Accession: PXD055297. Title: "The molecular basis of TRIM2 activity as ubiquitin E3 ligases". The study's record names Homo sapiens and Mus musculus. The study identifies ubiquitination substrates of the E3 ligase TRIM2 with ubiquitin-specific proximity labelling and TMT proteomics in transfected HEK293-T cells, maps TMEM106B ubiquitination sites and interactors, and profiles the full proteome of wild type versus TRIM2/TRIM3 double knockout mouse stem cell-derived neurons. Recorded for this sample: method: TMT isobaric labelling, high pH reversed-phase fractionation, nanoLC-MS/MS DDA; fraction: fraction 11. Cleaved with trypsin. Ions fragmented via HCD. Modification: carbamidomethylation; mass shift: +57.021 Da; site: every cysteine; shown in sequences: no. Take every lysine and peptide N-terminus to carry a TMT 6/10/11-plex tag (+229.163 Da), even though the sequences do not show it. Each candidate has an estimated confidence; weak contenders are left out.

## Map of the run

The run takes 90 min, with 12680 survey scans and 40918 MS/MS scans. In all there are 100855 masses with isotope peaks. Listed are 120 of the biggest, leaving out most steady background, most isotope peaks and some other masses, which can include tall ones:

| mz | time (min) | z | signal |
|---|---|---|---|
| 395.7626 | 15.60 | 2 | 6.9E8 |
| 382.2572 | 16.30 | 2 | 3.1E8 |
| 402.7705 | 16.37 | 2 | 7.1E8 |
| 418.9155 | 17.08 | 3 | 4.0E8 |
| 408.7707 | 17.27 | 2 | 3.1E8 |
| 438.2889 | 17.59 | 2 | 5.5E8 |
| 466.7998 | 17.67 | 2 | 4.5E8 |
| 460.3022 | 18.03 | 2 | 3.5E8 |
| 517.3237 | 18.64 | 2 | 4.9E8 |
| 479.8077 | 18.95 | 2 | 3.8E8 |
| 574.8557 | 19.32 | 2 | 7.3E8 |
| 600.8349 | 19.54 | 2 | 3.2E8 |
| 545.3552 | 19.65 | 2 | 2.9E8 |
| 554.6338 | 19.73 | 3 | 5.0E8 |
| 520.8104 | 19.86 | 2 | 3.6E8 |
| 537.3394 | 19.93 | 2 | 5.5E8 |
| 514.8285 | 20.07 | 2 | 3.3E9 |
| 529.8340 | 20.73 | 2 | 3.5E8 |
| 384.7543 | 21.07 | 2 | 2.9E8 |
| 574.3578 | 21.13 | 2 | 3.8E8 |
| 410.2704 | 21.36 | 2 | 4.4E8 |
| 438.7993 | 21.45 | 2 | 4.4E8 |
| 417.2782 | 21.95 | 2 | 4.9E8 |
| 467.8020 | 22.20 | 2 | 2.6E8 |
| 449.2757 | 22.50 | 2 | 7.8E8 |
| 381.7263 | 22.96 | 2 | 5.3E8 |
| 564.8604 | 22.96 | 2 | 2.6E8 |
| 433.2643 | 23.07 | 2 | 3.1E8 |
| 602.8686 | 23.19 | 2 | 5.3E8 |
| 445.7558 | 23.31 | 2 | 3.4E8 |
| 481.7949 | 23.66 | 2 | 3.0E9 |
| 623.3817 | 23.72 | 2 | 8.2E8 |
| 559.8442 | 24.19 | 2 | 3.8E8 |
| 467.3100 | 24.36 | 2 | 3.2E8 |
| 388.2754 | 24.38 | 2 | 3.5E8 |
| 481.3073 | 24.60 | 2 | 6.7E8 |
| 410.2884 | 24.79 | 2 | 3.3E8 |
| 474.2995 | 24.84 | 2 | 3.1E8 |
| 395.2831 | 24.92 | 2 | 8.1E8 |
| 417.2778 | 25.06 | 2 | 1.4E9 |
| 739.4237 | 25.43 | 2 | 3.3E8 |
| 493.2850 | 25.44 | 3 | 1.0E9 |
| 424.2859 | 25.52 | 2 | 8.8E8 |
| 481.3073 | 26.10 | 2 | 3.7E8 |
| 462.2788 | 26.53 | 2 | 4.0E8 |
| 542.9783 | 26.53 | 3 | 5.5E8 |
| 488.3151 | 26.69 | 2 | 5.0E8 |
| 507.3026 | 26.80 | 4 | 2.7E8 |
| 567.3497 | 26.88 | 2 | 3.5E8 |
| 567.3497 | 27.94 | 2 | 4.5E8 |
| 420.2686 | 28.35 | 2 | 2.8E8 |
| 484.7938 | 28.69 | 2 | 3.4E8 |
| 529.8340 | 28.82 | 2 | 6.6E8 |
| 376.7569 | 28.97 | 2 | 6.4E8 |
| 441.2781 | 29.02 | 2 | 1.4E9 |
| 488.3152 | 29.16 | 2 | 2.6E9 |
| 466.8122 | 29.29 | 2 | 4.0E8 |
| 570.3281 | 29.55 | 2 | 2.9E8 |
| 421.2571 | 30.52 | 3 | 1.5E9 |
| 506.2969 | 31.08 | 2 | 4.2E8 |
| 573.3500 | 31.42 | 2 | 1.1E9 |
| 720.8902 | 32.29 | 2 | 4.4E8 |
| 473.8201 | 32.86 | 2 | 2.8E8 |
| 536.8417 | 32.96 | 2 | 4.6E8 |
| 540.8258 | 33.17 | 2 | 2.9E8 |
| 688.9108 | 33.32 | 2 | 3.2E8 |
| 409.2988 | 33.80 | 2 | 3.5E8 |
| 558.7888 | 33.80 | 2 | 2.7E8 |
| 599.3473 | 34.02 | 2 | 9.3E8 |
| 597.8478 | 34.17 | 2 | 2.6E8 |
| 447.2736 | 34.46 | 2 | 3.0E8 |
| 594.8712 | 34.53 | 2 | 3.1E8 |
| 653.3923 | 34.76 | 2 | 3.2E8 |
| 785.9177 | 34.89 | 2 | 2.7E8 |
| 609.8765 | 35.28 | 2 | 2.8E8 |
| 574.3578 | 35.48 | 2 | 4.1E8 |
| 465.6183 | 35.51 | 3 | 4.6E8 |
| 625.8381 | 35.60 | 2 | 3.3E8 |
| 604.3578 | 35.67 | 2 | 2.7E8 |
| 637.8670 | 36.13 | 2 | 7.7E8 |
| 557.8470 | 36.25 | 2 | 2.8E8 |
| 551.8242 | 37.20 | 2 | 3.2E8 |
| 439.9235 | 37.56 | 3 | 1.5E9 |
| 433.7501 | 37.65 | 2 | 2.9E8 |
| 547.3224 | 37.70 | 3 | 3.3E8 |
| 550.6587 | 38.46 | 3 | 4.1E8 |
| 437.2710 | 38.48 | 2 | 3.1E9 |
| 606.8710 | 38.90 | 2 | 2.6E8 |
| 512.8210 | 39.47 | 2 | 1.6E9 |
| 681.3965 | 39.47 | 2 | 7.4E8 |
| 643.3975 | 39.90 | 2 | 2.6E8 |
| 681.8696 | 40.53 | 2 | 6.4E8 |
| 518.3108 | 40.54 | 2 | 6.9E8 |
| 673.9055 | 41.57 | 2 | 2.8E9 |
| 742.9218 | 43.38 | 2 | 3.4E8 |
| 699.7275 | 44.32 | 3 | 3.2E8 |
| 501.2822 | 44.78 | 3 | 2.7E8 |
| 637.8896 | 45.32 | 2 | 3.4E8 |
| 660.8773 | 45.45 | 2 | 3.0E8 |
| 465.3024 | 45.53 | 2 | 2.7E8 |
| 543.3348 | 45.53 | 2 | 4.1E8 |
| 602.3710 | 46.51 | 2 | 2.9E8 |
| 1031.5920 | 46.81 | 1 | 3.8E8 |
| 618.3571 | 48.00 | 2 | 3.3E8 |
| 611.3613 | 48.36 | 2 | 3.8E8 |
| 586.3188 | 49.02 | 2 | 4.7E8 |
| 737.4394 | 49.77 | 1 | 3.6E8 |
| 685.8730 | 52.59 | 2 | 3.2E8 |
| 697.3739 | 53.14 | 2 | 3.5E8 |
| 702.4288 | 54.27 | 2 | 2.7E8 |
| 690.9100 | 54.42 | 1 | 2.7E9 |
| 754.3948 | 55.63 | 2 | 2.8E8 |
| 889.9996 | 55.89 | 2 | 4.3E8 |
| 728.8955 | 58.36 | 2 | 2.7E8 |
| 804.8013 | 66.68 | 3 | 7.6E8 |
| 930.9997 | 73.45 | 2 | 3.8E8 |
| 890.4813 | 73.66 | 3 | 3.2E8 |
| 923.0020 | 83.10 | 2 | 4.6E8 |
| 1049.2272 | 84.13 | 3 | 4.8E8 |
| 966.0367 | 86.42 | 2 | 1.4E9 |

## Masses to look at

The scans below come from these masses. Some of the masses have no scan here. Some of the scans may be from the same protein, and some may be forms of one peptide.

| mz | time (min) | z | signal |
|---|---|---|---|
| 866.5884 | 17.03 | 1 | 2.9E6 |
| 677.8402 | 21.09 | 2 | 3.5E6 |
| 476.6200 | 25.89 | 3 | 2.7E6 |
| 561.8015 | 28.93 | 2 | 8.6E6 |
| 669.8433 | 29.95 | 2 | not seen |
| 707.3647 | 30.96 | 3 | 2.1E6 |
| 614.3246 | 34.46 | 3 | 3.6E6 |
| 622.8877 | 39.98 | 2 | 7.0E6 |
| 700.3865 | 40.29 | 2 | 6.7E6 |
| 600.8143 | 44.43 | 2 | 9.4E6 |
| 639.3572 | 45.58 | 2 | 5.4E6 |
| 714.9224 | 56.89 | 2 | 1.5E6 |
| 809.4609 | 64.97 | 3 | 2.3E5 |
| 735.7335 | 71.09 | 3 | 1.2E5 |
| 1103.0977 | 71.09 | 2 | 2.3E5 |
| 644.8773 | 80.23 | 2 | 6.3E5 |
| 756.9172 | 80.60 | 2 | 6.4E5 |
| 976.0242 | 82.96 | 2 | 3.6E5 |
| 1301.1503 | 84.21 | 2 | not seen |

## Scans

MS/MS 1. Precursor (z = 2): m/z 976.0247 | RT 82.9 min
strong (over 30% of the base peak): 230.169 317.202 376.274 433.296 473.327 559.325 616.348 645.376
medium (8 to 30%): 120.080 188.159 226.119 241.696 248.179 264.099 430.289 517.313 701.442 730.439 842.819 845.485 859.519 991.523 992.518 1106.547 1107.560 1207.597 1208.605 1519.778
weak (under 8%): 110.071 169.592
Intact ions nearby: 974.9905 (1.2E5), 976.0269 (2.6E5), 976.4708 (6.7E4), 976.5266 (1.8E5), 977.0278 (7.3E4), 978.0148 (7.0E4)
Shortlist:
#1 SLEGIFDDTVPDGK: 99%
Matched peaks:
376.274	y1
433.296	y2
645.376	y4
845.485	y6
317.202	b1
430.289	b2
559.325	b3
616.348	b4
991.523	b7
1106.547	b8
1207.597	b9
120.080	immonium F
230.169	intact tag
992.518	b7 iso1
1208.605	b9 iso1

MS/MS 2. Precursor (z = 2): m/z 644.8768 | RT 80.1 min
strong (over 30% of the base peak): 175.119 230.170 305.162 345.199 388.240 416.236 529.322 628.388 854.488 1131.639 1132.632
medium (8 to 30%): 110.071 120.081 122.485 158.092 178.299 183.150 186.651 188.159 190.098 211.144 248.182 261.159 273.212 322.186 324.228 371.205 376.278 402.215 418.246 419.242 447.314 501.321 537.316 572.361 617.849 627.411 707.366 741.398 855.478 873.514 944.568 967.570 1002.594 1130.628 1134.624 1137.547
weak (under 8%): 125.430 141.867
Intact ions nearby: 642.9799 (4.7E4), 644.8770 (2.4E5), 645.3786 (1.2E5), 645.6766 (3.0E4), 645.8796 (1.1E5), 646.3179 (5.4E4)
Shortlist:
#1 DAIDPLLFR: 98%
Matched peaks:
175.119	y1
322.186	y2
873.514	y7
944.568	y8
345.199	b1
416.236	b2
529.322	b3
741.398	b5
854.488	b6
967.570	b7
158.092	y1-NH3
305.162	y2-NH3
418.246	y3-NH3
628.388	y5-NH3
388.240	a2
501.321	a3
183.150	int(PL-CO)
211.144	int(PL)
261.159	int(LF)
324.228	int(PLL)
120.081	immonium F
230.170	intact tag

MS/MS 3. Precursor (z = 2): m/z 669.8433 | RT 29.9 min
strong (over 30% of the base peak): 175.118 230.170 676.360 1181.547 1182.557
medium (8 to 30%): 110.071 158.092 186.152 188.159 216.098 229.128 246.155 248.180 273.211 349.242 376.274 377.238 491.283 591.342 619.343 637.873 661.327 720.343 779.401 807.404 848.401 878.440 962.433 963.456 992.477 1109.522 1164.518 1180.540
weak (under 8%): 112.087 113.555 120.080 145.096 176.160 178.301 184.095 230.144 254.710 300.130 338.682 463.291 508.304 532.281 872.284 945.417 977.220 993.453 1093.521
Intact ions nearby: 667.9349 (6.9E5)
Shortlist:
#1 FNQGMANTAR: 99%
Matched peaks:
175.118	y1
246.155	y2
532.281	y5
720.343	y7
848.401	y8
962.433	y9
377.238	b1
491.283	b2
619.343	b3
676.360	b4
807.404	b5
878.440	b6
992.477	b7
1093.521	b8
158.092	y1-NH3
229.128	y2-NH3
945.417	y9-NH3
349.242	a1
463.291	a2
591.342	a3
779.401	a5
661.327	precursor-NH3(2+)
216.098	int(NT)
300.130	int(NQG)
112.087	immonium R-NH3
120.080	immonium F
230.170	intact tag

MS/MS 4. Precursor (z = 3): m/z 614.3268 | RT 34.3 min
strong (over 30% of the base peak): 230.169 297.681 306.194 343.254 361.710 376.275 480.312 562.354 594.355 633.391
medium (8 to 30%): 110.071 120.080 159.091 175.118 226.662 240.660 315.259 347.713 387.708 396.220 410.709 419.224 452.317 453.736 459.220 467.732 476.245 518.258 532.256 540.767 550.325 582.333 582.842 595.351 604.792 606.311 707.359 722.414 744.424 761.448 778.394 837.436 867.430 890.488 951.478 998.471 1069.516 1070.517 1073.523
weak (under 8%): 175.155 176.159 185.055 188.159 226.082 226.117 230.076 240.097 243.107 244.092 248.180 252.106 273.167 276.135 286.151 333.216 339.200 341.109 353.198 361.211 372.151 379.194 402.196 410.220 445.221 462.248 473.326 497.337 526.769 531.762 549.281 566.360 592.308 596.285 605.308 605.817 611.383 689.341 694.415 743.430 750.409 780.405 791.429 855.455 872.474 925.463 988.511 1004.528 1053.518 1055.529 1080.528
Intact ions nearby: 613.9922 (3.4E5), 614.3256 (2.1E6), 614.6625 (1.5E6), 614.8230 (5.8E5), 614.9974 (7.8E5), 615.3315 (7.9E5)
Shortlist:
#1 IHNQN(deam)NEQAWK: 99%
Matched peaks:
376.275	y1
562.354	y2
633.391	y3
761.448	y4
890.488	y5
1004.528	y6
343.254	b1
480.312	b2
240.660	b2(2+)
594.355	b3
297.681	b3(2+)
722.414	b4
361.710	b4(2+)
837.436	b5
419.224	b5(2+)
951.478	b6
476.245	b6(2+)
1080.528	b7
540.767	b7(2+)
604.792	b8(2+)
273.167	y2-NH3(2+)
744.424	y4-NH3
872.474	y5-H2O
353.198	b4-NH3(2+)
410.220	b5-H2O(2+)
410.709	b5-NH3(2+)
467.732	b6-NH3(2+)
531.762	b7-H2O(2+)
532.256	b7-NH3(2+)
596.285	b8-NH3(2+)
315.259	a1
452.317	a2
566.360	a3
694.415	a4
230.076	int(N(deam)N)
243.107	int(NQ)
244.092	int(QN(deam))
252.106	int(HN)
372.151	int(NEQ)
110.071	immonium H
159.091	immonium W
230.169	intact tag

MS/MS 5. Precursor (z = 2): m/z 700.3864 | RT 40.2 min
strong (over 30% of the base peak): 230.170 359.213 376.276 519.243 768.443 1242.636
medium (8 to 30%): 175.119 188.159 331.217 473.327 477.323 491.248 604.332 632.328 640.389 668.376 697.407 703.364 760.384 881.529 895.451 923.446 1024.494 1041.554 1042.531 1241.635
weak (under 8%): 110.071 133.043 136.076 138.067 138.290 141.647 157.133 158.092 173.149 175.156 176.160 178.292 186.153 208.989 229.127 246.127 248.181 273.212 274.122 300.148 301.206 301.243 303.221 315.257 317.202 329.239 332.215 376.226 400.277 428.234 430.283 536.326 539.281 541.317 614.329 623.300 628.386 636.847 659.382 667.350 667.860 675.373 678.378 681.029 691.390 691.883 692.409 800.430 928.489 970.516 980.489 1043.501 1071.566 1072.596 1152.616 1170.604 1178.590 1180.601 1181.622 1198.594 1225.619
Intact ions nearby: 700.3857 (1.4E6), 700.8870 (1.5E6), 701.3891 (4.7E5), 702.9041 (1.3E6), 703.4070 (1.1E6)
Shortlist:
#1 ECIAGYTK: 99%
Matched peaks:
376.276	y1
477.323	y2
640.389	y3
697.407	y4
768.443	y5
881.529	y6
1041.554	y7
359.213	b1
519.243	b2
632.328	b3
703.364	b4
760.384	b5
923.446	b6
1024.494	b7
331.217	a1
491.248	a2
604.332	a3
675.373	a4
895.451	a6
246.127	int(CI-CO)
274.122	int(CI)
133.043	immonium C(cam)
136.076	immonium Y
230.170	intact tag

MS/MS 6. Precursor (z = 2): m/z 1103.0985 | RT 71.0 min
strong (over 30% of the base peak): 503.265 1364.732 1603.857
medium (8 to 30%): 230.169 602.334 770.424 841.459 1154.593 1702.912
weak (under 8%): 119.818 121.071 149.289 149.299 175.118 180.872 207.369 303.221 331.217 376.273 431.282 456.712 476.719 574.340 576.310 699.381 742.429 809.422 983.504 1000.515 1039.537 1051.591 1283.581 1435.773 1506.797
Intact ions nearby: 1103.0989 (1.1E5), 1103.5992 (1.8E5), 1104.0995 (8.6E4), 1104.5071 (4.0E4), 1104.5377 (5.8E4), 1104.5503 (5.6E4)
Shortlist:
#1 TGDVPAAPLPGPPNITMATR: 90%
Matched peaks:
175.118	y1
1000.515	y9
1154.593	y11
1364.732	y13
1435.773	y14
1506.797	y15
1603.857	y16
1702.912	y17
331.217	b1
503.265	b3
602.334	b4
699.381	b5
770.424	b6
841.459	b7
1051.591	b9
983.504	y9-NH3
1039.537	y10-H2O
303.221	a1
574.340	a4
742.429	a6
576.310	int(PGPPNI)
230.169	intact tag

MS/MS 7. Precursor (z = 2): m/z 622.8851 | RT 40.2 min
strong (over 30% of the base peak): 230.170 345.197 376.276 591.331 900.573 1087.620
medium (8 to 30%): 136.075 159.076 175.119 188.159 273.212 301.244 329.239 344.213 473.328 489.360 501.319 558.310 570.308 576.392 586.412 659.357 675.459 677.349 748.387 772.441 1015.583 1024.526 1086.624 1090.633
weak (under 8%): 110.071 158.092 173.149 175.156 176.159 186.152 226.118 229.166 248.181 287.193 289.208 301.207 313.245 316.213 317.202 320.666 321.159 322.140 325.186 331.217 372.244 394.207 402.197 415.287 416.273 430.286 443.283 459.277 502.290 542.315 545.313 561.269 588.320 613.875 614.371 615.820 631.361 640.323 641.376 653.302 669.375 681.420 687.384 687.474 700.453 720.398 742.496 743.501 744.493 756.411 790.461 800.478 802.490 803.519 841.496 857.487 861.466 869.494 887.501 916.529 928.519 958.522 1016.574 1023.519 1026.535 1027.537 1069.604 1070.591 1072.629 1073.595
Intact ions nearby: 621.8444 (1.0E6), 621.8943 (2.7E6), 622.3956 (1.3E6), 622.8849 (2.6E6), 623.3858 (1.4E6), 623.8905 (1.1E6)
Shortlist:
#1 DPQVSIK: 85%
#2 something else: 15%
Matched peaks:
376.276	y1
489.360	y2
576.392	y3
675.459	y4
803.519	y5
900.573	y6
345.197	b1
570.308	b3
669.375	b4
756.411	b5
869.494	b6
317.202	a1
542.315	a3
841.496	a6
613.875	precursor-H2O(2+)
614.371	precursor-NH3(2+)
325.186	int(PQV)
230.170	intact tag

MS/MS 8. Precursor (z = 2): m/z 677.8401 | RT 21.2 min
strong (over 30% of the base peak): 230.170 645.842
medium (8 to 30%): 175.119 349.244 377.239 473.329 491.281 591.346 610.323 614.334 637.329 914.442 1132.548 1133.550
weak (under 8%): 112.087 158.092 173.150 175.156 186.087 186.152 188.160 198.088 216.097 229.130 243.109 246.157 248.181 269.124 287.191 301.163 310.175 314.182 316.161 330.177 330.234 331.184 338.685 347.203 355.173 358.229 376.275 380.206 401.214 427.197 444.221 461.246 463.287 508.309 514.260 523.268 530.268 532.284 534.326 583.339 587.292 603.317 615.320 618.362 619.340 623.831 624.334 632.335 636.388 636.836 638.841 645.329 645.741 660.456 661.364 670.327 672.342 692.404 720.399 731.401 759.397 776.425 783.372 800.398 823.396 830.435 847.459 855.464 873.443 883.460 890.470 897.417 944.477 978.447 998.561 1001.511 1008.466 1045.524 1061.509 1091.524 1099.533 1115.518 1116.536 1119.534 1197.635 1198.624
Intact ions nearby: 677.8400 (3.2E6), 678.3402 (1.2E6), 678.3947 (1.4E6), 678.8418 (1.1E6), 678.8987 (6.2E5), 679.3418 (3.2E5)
Against scan 3, this peptide measures about 15.99 Da heavier. Recurring here: scan 3's b1, b2, b3, y1, y2 and y5. Shifted by that mass: scan 3's b5 to 823.396, y9 to 978.447.
Shortlist:
#1 FNQGM(ox)ANTAR: 99%
Matched peaks:
175.119	y1
246.157	y2
347.203	y3
461.246	y4
532.284	y5
978.447	y9
377.239	b1
491.281	b2
619.340	b3
823.396	b5
158.092	y1-NH3
229.130	y2-NH3
330.177	y3-NH3
444.221	y4-NH3
615.320	y6-CH4SO
672.342	y7-CH4SO
800.398	y8-CH4SO
914.442	y9-CH4SO
759.397	b5-CH4SO
830.435	b6-CH4SO
944.477	b7-CH4SO
1045.524	b8-CH4SO
349.244	a1
463.287	a2
591.346	a3
645.842	precursor-CH4SO(2+)
112.087	immonium R-NH3
230.170	intact tag

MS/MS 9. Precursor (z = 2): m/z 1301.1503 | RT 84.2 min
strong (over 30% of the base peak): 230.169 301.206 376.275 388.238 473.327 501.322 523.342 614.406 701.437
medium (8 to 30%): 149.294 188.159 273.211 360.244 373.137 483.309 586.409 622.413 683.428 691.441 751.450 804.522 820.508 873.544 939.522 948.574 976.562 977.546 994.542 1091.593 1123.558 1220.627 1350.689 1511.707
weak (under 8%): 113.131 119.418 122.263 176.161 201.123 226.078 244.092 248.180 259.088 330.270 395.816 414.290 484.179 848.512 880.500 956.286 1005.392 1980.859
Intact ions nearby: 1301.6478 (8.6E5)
Shortlist:
#1 ASLLSFQDEEEENEEVFK: 99%
Matched peaks:
376.275	y1
523.342	y2
622.413	y3
751.450	y4
880.500	y5
994.542	y6
301.206	b1
388.238	b2
501.322	b3
614.406	b4
701.437	b5
848.512	b6
976.562	b7
1091.593	b8
1220.627	b9
483.309	b3-H2O
683.428	b5-H2O
273.211	a1
360.244	a2
473.327	a3
586.409	a4
820.508	a6
948.574	a7
201.123	int(SL)
244.092	int(QD)
373.137	int(QDE)
230.169	intact tag

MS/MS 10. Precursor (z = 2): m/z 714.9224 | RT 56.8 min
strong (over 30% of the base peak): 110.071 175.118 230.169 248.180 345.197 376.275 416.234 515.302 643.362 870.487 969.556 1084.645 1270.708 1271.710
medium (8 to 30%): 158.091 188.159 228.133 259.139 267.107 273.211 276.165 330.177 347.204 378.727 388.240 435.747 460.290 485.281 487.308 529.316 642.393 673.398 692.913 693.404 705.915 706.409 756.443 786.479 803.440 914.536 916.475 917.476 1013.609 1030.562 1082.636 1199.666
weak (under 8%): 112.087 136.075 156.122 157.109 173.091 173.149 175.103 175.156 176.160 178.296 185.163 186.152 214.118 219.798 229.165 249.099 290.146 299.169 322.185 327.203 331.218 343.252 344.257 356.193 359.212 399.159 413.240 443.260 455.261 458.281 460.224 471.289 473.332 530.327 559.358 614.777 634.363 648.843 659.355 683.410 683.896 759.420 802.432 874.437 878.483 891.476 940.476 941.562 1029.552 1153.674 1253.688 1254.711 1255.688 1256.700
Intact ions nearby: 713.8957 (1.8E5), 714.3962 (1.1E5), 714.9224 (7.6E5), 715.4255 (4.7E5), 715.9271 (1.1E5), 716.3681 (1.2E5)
Shortlist:
#1 DAVQLNVIATR: 99%
Matched peaks:
175.118	y1
276.165	y2
347.204	y3
460.290	y4
559.358	y5
673.398	y6
786.479	y7
914.536	y8
1013.609	y9
1084.645	y10
345.197	b1
416.234	b2
515.302	b3
643.362	b4
756.443	b5
870.487	b6
969.556	b7
1082.636	b8
1153.674	b9
1254.711	b10
157.109	y1-H2O
158.091	y1-NH3
259.139	y2-NH3
330.177	y3-NH3
443.260	y4-NH3
388.240	a2
487.308	a3
941.562	a7
705.915	precursor-H2O(2+)
706.409	precursor-NH3(2+)
173.091	int(AT)
214.118	int(NV)
228.133	int(VQ)
299.169	int(AVQ)
327.203	int(LNV)
356.193	int(QLN)
455.261	int(VQLN)
112.087	immonium R-NH3
230.169	intact tag

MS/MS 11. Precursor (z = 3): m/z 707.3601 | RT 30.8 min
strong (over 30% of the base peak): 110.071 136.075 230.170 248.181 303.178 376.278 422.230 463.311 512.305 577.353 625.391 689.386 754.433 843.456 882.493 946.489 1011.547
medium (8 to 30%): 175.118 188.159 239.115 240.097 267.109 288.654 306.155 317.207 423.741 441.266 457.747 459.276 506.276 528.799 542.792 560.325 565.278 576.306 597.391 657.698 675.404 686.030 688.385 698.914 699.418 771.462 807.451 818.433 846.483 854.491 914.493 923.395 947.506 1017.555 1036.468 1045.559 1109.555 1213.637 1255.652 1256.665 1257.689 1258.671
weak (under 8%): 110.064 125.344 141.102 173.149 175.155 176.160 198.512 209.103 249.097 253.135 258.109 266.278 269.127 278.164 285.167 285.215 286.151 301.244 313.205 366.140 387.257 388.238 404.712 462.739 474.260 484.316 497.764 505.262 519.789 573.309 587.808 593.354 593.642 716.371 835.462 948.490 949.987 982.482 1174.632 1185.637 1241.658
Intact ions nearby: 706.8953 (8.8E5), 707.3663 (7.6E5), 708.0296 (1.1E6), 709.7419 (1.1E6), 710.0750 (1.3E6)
Shortlist: not identified
A peptide near this m/z would explain some peaks: M(ox)QALEQYPAHENSK (3+), giving y1 376.278, y2 463.311, b2 505.262, y3 577.353, b4 689.386, b5 818.433, y5 843.456, y6 914.493, b6 946.489, y7 1011.547, b7 1109.555

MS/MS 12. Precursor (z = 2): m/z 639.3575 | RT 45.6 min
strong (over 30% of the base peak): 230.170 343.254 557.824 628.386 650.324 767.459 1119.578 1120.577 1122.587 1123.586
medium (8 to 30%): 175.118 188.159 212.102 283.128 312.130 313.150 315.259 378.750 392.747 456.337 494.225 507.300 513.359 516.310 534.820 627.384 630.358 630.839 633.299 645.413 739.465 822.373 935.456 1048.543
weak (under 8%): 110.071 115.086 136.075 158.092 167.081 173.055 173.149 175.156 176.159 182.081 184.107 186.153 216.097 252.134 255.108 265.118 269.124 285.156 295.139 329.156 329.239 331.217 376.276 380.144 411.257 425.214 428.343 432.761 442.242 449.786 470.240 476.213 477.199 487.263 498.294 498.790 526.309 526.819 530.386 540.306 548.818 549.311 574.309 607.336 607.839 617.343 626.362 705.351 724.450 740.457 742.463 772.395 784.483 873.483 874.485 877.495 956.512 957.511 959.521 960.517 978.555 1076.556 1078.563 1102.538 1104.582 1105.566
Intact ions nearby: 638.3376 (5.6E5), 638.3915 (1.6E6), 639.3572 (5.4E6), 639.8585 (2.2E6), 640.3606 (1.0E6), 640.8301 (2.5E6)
Shortlist:
#1 LIGDRPNTY: 99%
Matched peaks:
182.081	y1
283.128	y2
494.225	y4
650.324	y5
822.373	y7
935.456	y8
343.254	b1
456.337	b2
513.359	b3
628.386	b4
784.483	b5
392.747	b5(2+)
498.294	b7(2+)
548.818	b8(2+)
265.118	y2-H2O
380.144	y3-NH3
476.213	y4-H2O
477.199	y4-NH3
633.299	y5-NH3
767.459	b5-NH3
432.761	b6-NH3(2+)
978.555	b7-NH3
540.306	b8-NH3(2+)
315.259	a1
428.343	a2
630.839	precursor-NH3(2+)
295.139	int(PNT-H2O)
313.150	int(PNT)
329.156	int(GDR)
442.242	int(IGDR)
136.075	immonium Y
230.170	intact tag

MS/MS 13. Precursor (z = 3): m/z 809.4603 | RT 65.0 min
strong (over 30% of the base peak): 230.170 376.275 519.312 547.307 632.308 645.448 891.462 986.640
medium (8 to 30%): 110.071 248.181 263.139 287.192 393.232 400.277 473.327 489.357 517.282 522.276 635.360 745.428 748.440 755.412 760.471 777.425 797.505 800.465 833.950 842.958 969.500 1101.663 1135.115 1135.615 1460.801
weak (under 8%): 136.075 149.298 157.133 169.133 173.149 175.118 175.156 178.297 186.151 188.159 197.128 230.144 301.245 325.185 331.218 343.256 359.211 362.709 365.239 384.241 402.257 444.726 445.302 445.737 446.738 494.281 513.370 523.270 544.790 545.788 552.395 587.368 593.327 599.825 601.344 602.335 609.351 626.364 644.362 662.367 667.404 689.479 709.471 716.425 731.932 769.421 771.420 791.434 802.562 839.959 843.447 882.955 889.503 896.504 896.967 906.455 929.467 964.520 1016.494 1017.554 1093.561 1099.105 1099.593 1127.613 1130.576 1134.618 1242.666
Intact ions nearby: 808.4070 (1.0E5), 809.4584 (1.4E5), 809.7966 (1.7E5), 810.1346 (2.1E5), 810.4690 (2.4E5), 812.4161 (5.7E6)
Shortlist:
#1 YELLSEESKEN(deam)GVIK: 99%
Matched peaks:
376.275	y1
489.357	y2
645.448	y4
760.471	y5
889.503	y6
667.404	y8(2+)
731.932	y9(2+)
839.959	y11(2+)
896.504	y12(2+)
1017.554	y14(2+)
393.232	b1
522.276	b2
635.360	b3
748.440	b4
964.520	b6
1093.561	b7
769.421	b9(2+)
833.950	b10(2+)
891.462	b11(2+)
969.500	b13(2+)
882.955	b11-NH3(2+)
365.239	a1
494.281	a2
602.335	int(KEN(deam))
136.075	immonium Y
230.170	intact tag

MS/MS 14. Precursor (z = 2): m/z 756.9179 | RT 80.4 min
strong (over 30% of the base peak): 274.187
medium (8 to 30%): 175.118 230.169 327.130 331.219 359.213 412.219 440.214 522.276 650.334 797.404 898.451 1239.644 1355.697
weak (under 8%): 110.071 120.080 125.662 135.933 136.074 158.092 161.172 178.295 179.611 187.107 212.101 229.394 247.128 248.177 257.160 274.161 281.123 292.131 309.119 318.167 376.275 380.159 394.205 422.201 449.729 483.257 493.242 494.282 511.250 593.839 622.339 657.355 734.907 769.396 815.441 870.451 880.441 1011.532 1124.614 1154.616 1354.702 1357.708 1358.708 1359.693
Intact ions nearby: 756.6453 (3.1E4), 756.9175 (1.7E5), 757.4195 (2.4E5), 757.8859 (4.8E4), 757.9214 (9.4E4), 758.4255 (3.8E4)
Shortlist:
#1 EYQFTILDVR: 99%
Matched peaks:
175.118	y1
274.187	y2
1154.616	y9
359.213	b1
522.276	b2
650.334	b3
797.404	b4
898.451	b5
1011.532	b6
1124.614	b7
1239.644	b8
158.092	y1-NH3
257.160	y2-NH3
880.441	b5-H2O
331.219	a1
494.282	a2
622.339	a3
870.451	a5
292.131	int(YQ)
120.080	immonium F
136.074	immonium Y
230.169	intact tag

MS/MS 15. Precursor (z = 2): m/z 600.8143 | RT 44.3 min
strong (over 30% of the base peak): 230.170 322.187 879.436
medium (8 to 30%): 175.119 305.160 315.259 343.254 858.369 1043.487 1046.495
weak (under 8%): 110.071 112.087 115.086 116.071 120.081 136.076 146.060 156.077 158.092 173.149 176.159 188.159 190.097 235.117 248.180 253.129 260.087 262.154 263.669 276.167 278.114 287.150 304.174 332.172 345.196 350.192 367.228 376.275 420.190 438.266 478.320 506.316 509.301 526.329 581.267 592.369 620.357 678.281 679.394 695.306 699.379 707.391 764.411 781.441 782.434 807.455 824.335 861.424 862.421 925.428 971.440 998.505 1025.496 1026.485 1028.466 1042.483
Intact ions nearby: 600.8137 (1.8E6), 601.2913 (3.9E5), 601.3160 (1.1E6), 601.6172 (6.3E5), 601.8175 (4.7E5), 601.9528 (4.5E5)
Shortlist:
#1 LYNSGDFR: 99%
Matched peaks:
175.119	y1
322.187	y2
581.267	y5
695.306	y6
858.369	y7
343.254	b1
506.316	b2
620.357	b3
707.391	b4
764.411	b5
879.436	b6
158.092	y1-NH3
304.174	y2-H2O
305.160	y2-NH3
420.190	y3-NH3
678.281	y6-NH3
861.424	b6-H2O
862.421	b6-NH3
315.259	a1
478.320	a2
592.369	a3
679.394	a4
260.087	int(SGD)
278.114	int(YN)
112.087	immonium R-NH3
120.081	immonium F
136.076	immonium Y
230.170	intact tag

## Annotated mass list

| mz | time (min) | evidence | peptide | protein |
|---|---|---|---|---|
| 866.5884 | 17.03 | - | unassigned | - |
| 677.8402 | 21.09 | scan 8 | FNQGM(ox)ANTAR | Creld2 |
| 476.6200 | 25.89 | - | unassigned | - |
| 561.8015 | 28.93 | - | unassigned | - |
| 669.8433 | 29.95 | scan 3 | FNQGMANTAR | Creld2 |
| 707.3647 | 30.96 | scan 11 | unassigned | - |
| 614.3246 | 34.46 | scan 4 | IHNQN(deam)NEQAWK | Hccs |
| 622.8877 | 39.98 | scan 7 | DPQVSIK | Baz1a |
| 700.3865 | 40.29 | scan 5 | ECIAGYTK | Creld2 |
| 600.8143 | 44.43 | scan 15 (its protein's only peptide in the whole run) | LYNSGDFR | P3h4 (rests on one peptide) |
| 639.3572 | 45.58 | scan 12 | LIGDRPNTY | Far1 (or a close relative) |
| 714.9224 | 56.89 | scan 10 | DAVQLNVIATR | Far1 |
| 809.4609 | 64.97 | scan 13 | YELLSEESKEN(deam)GVIK | Baz1a |
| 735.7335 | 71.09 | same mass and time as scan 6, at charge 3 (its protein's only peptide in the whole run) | TGDVPAAPLPGPPNITMATR | Ppp4r1 (rests on one peptide) |
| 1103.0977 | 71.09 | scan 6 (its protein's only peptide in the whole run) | TGDVPAAPLPGPPNITMATR | Ppp4r1 (rests on one peptide) |
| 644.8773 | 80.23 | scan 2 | DAIDPLLFR | Baz1a |
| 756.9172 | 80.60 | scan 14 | EYQFTILDVR | Hccs |
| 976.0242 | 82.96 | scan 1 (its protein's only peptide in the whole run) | SLEGIFDDTVPDGK | Tiam1 (rests on one peptide) |
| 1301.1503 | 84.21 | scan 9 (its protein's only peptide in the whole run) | ASLLSFQDEEEENEEVFK | Paxbp1 (rests on one peptide) |

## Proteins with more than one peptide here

- Scans 2, 7 and 13: 3 peptides of Bromodomain adjacent to zinc finger domain protein 1A (Baz1a, O88379). These scans cover residues 183-191, 854-860 and 1017-1031 of its 1555 residues.
- Scans 3, 5 and 8: 2 peptides of Protein disulfide isomerase Creld2 (Creld2, Q9CYA0). These scans cover residues 39-48 and 274-281 of its 350 residues.
- Scans 4 and 14: 2 peptides of Holocytochrome c-type synthase (Hccs, P53702). These scans cover residues 157-167 and 241-250 of its 272 residues.
- Scans 10 and 12: 2 peptides of Fatty acyl-CoA reductase 1 (Far1, Q922J9). These scans cover residues 123-133 and 196-204 of its 515 residues. 1 of the peptides could also come from a close relative.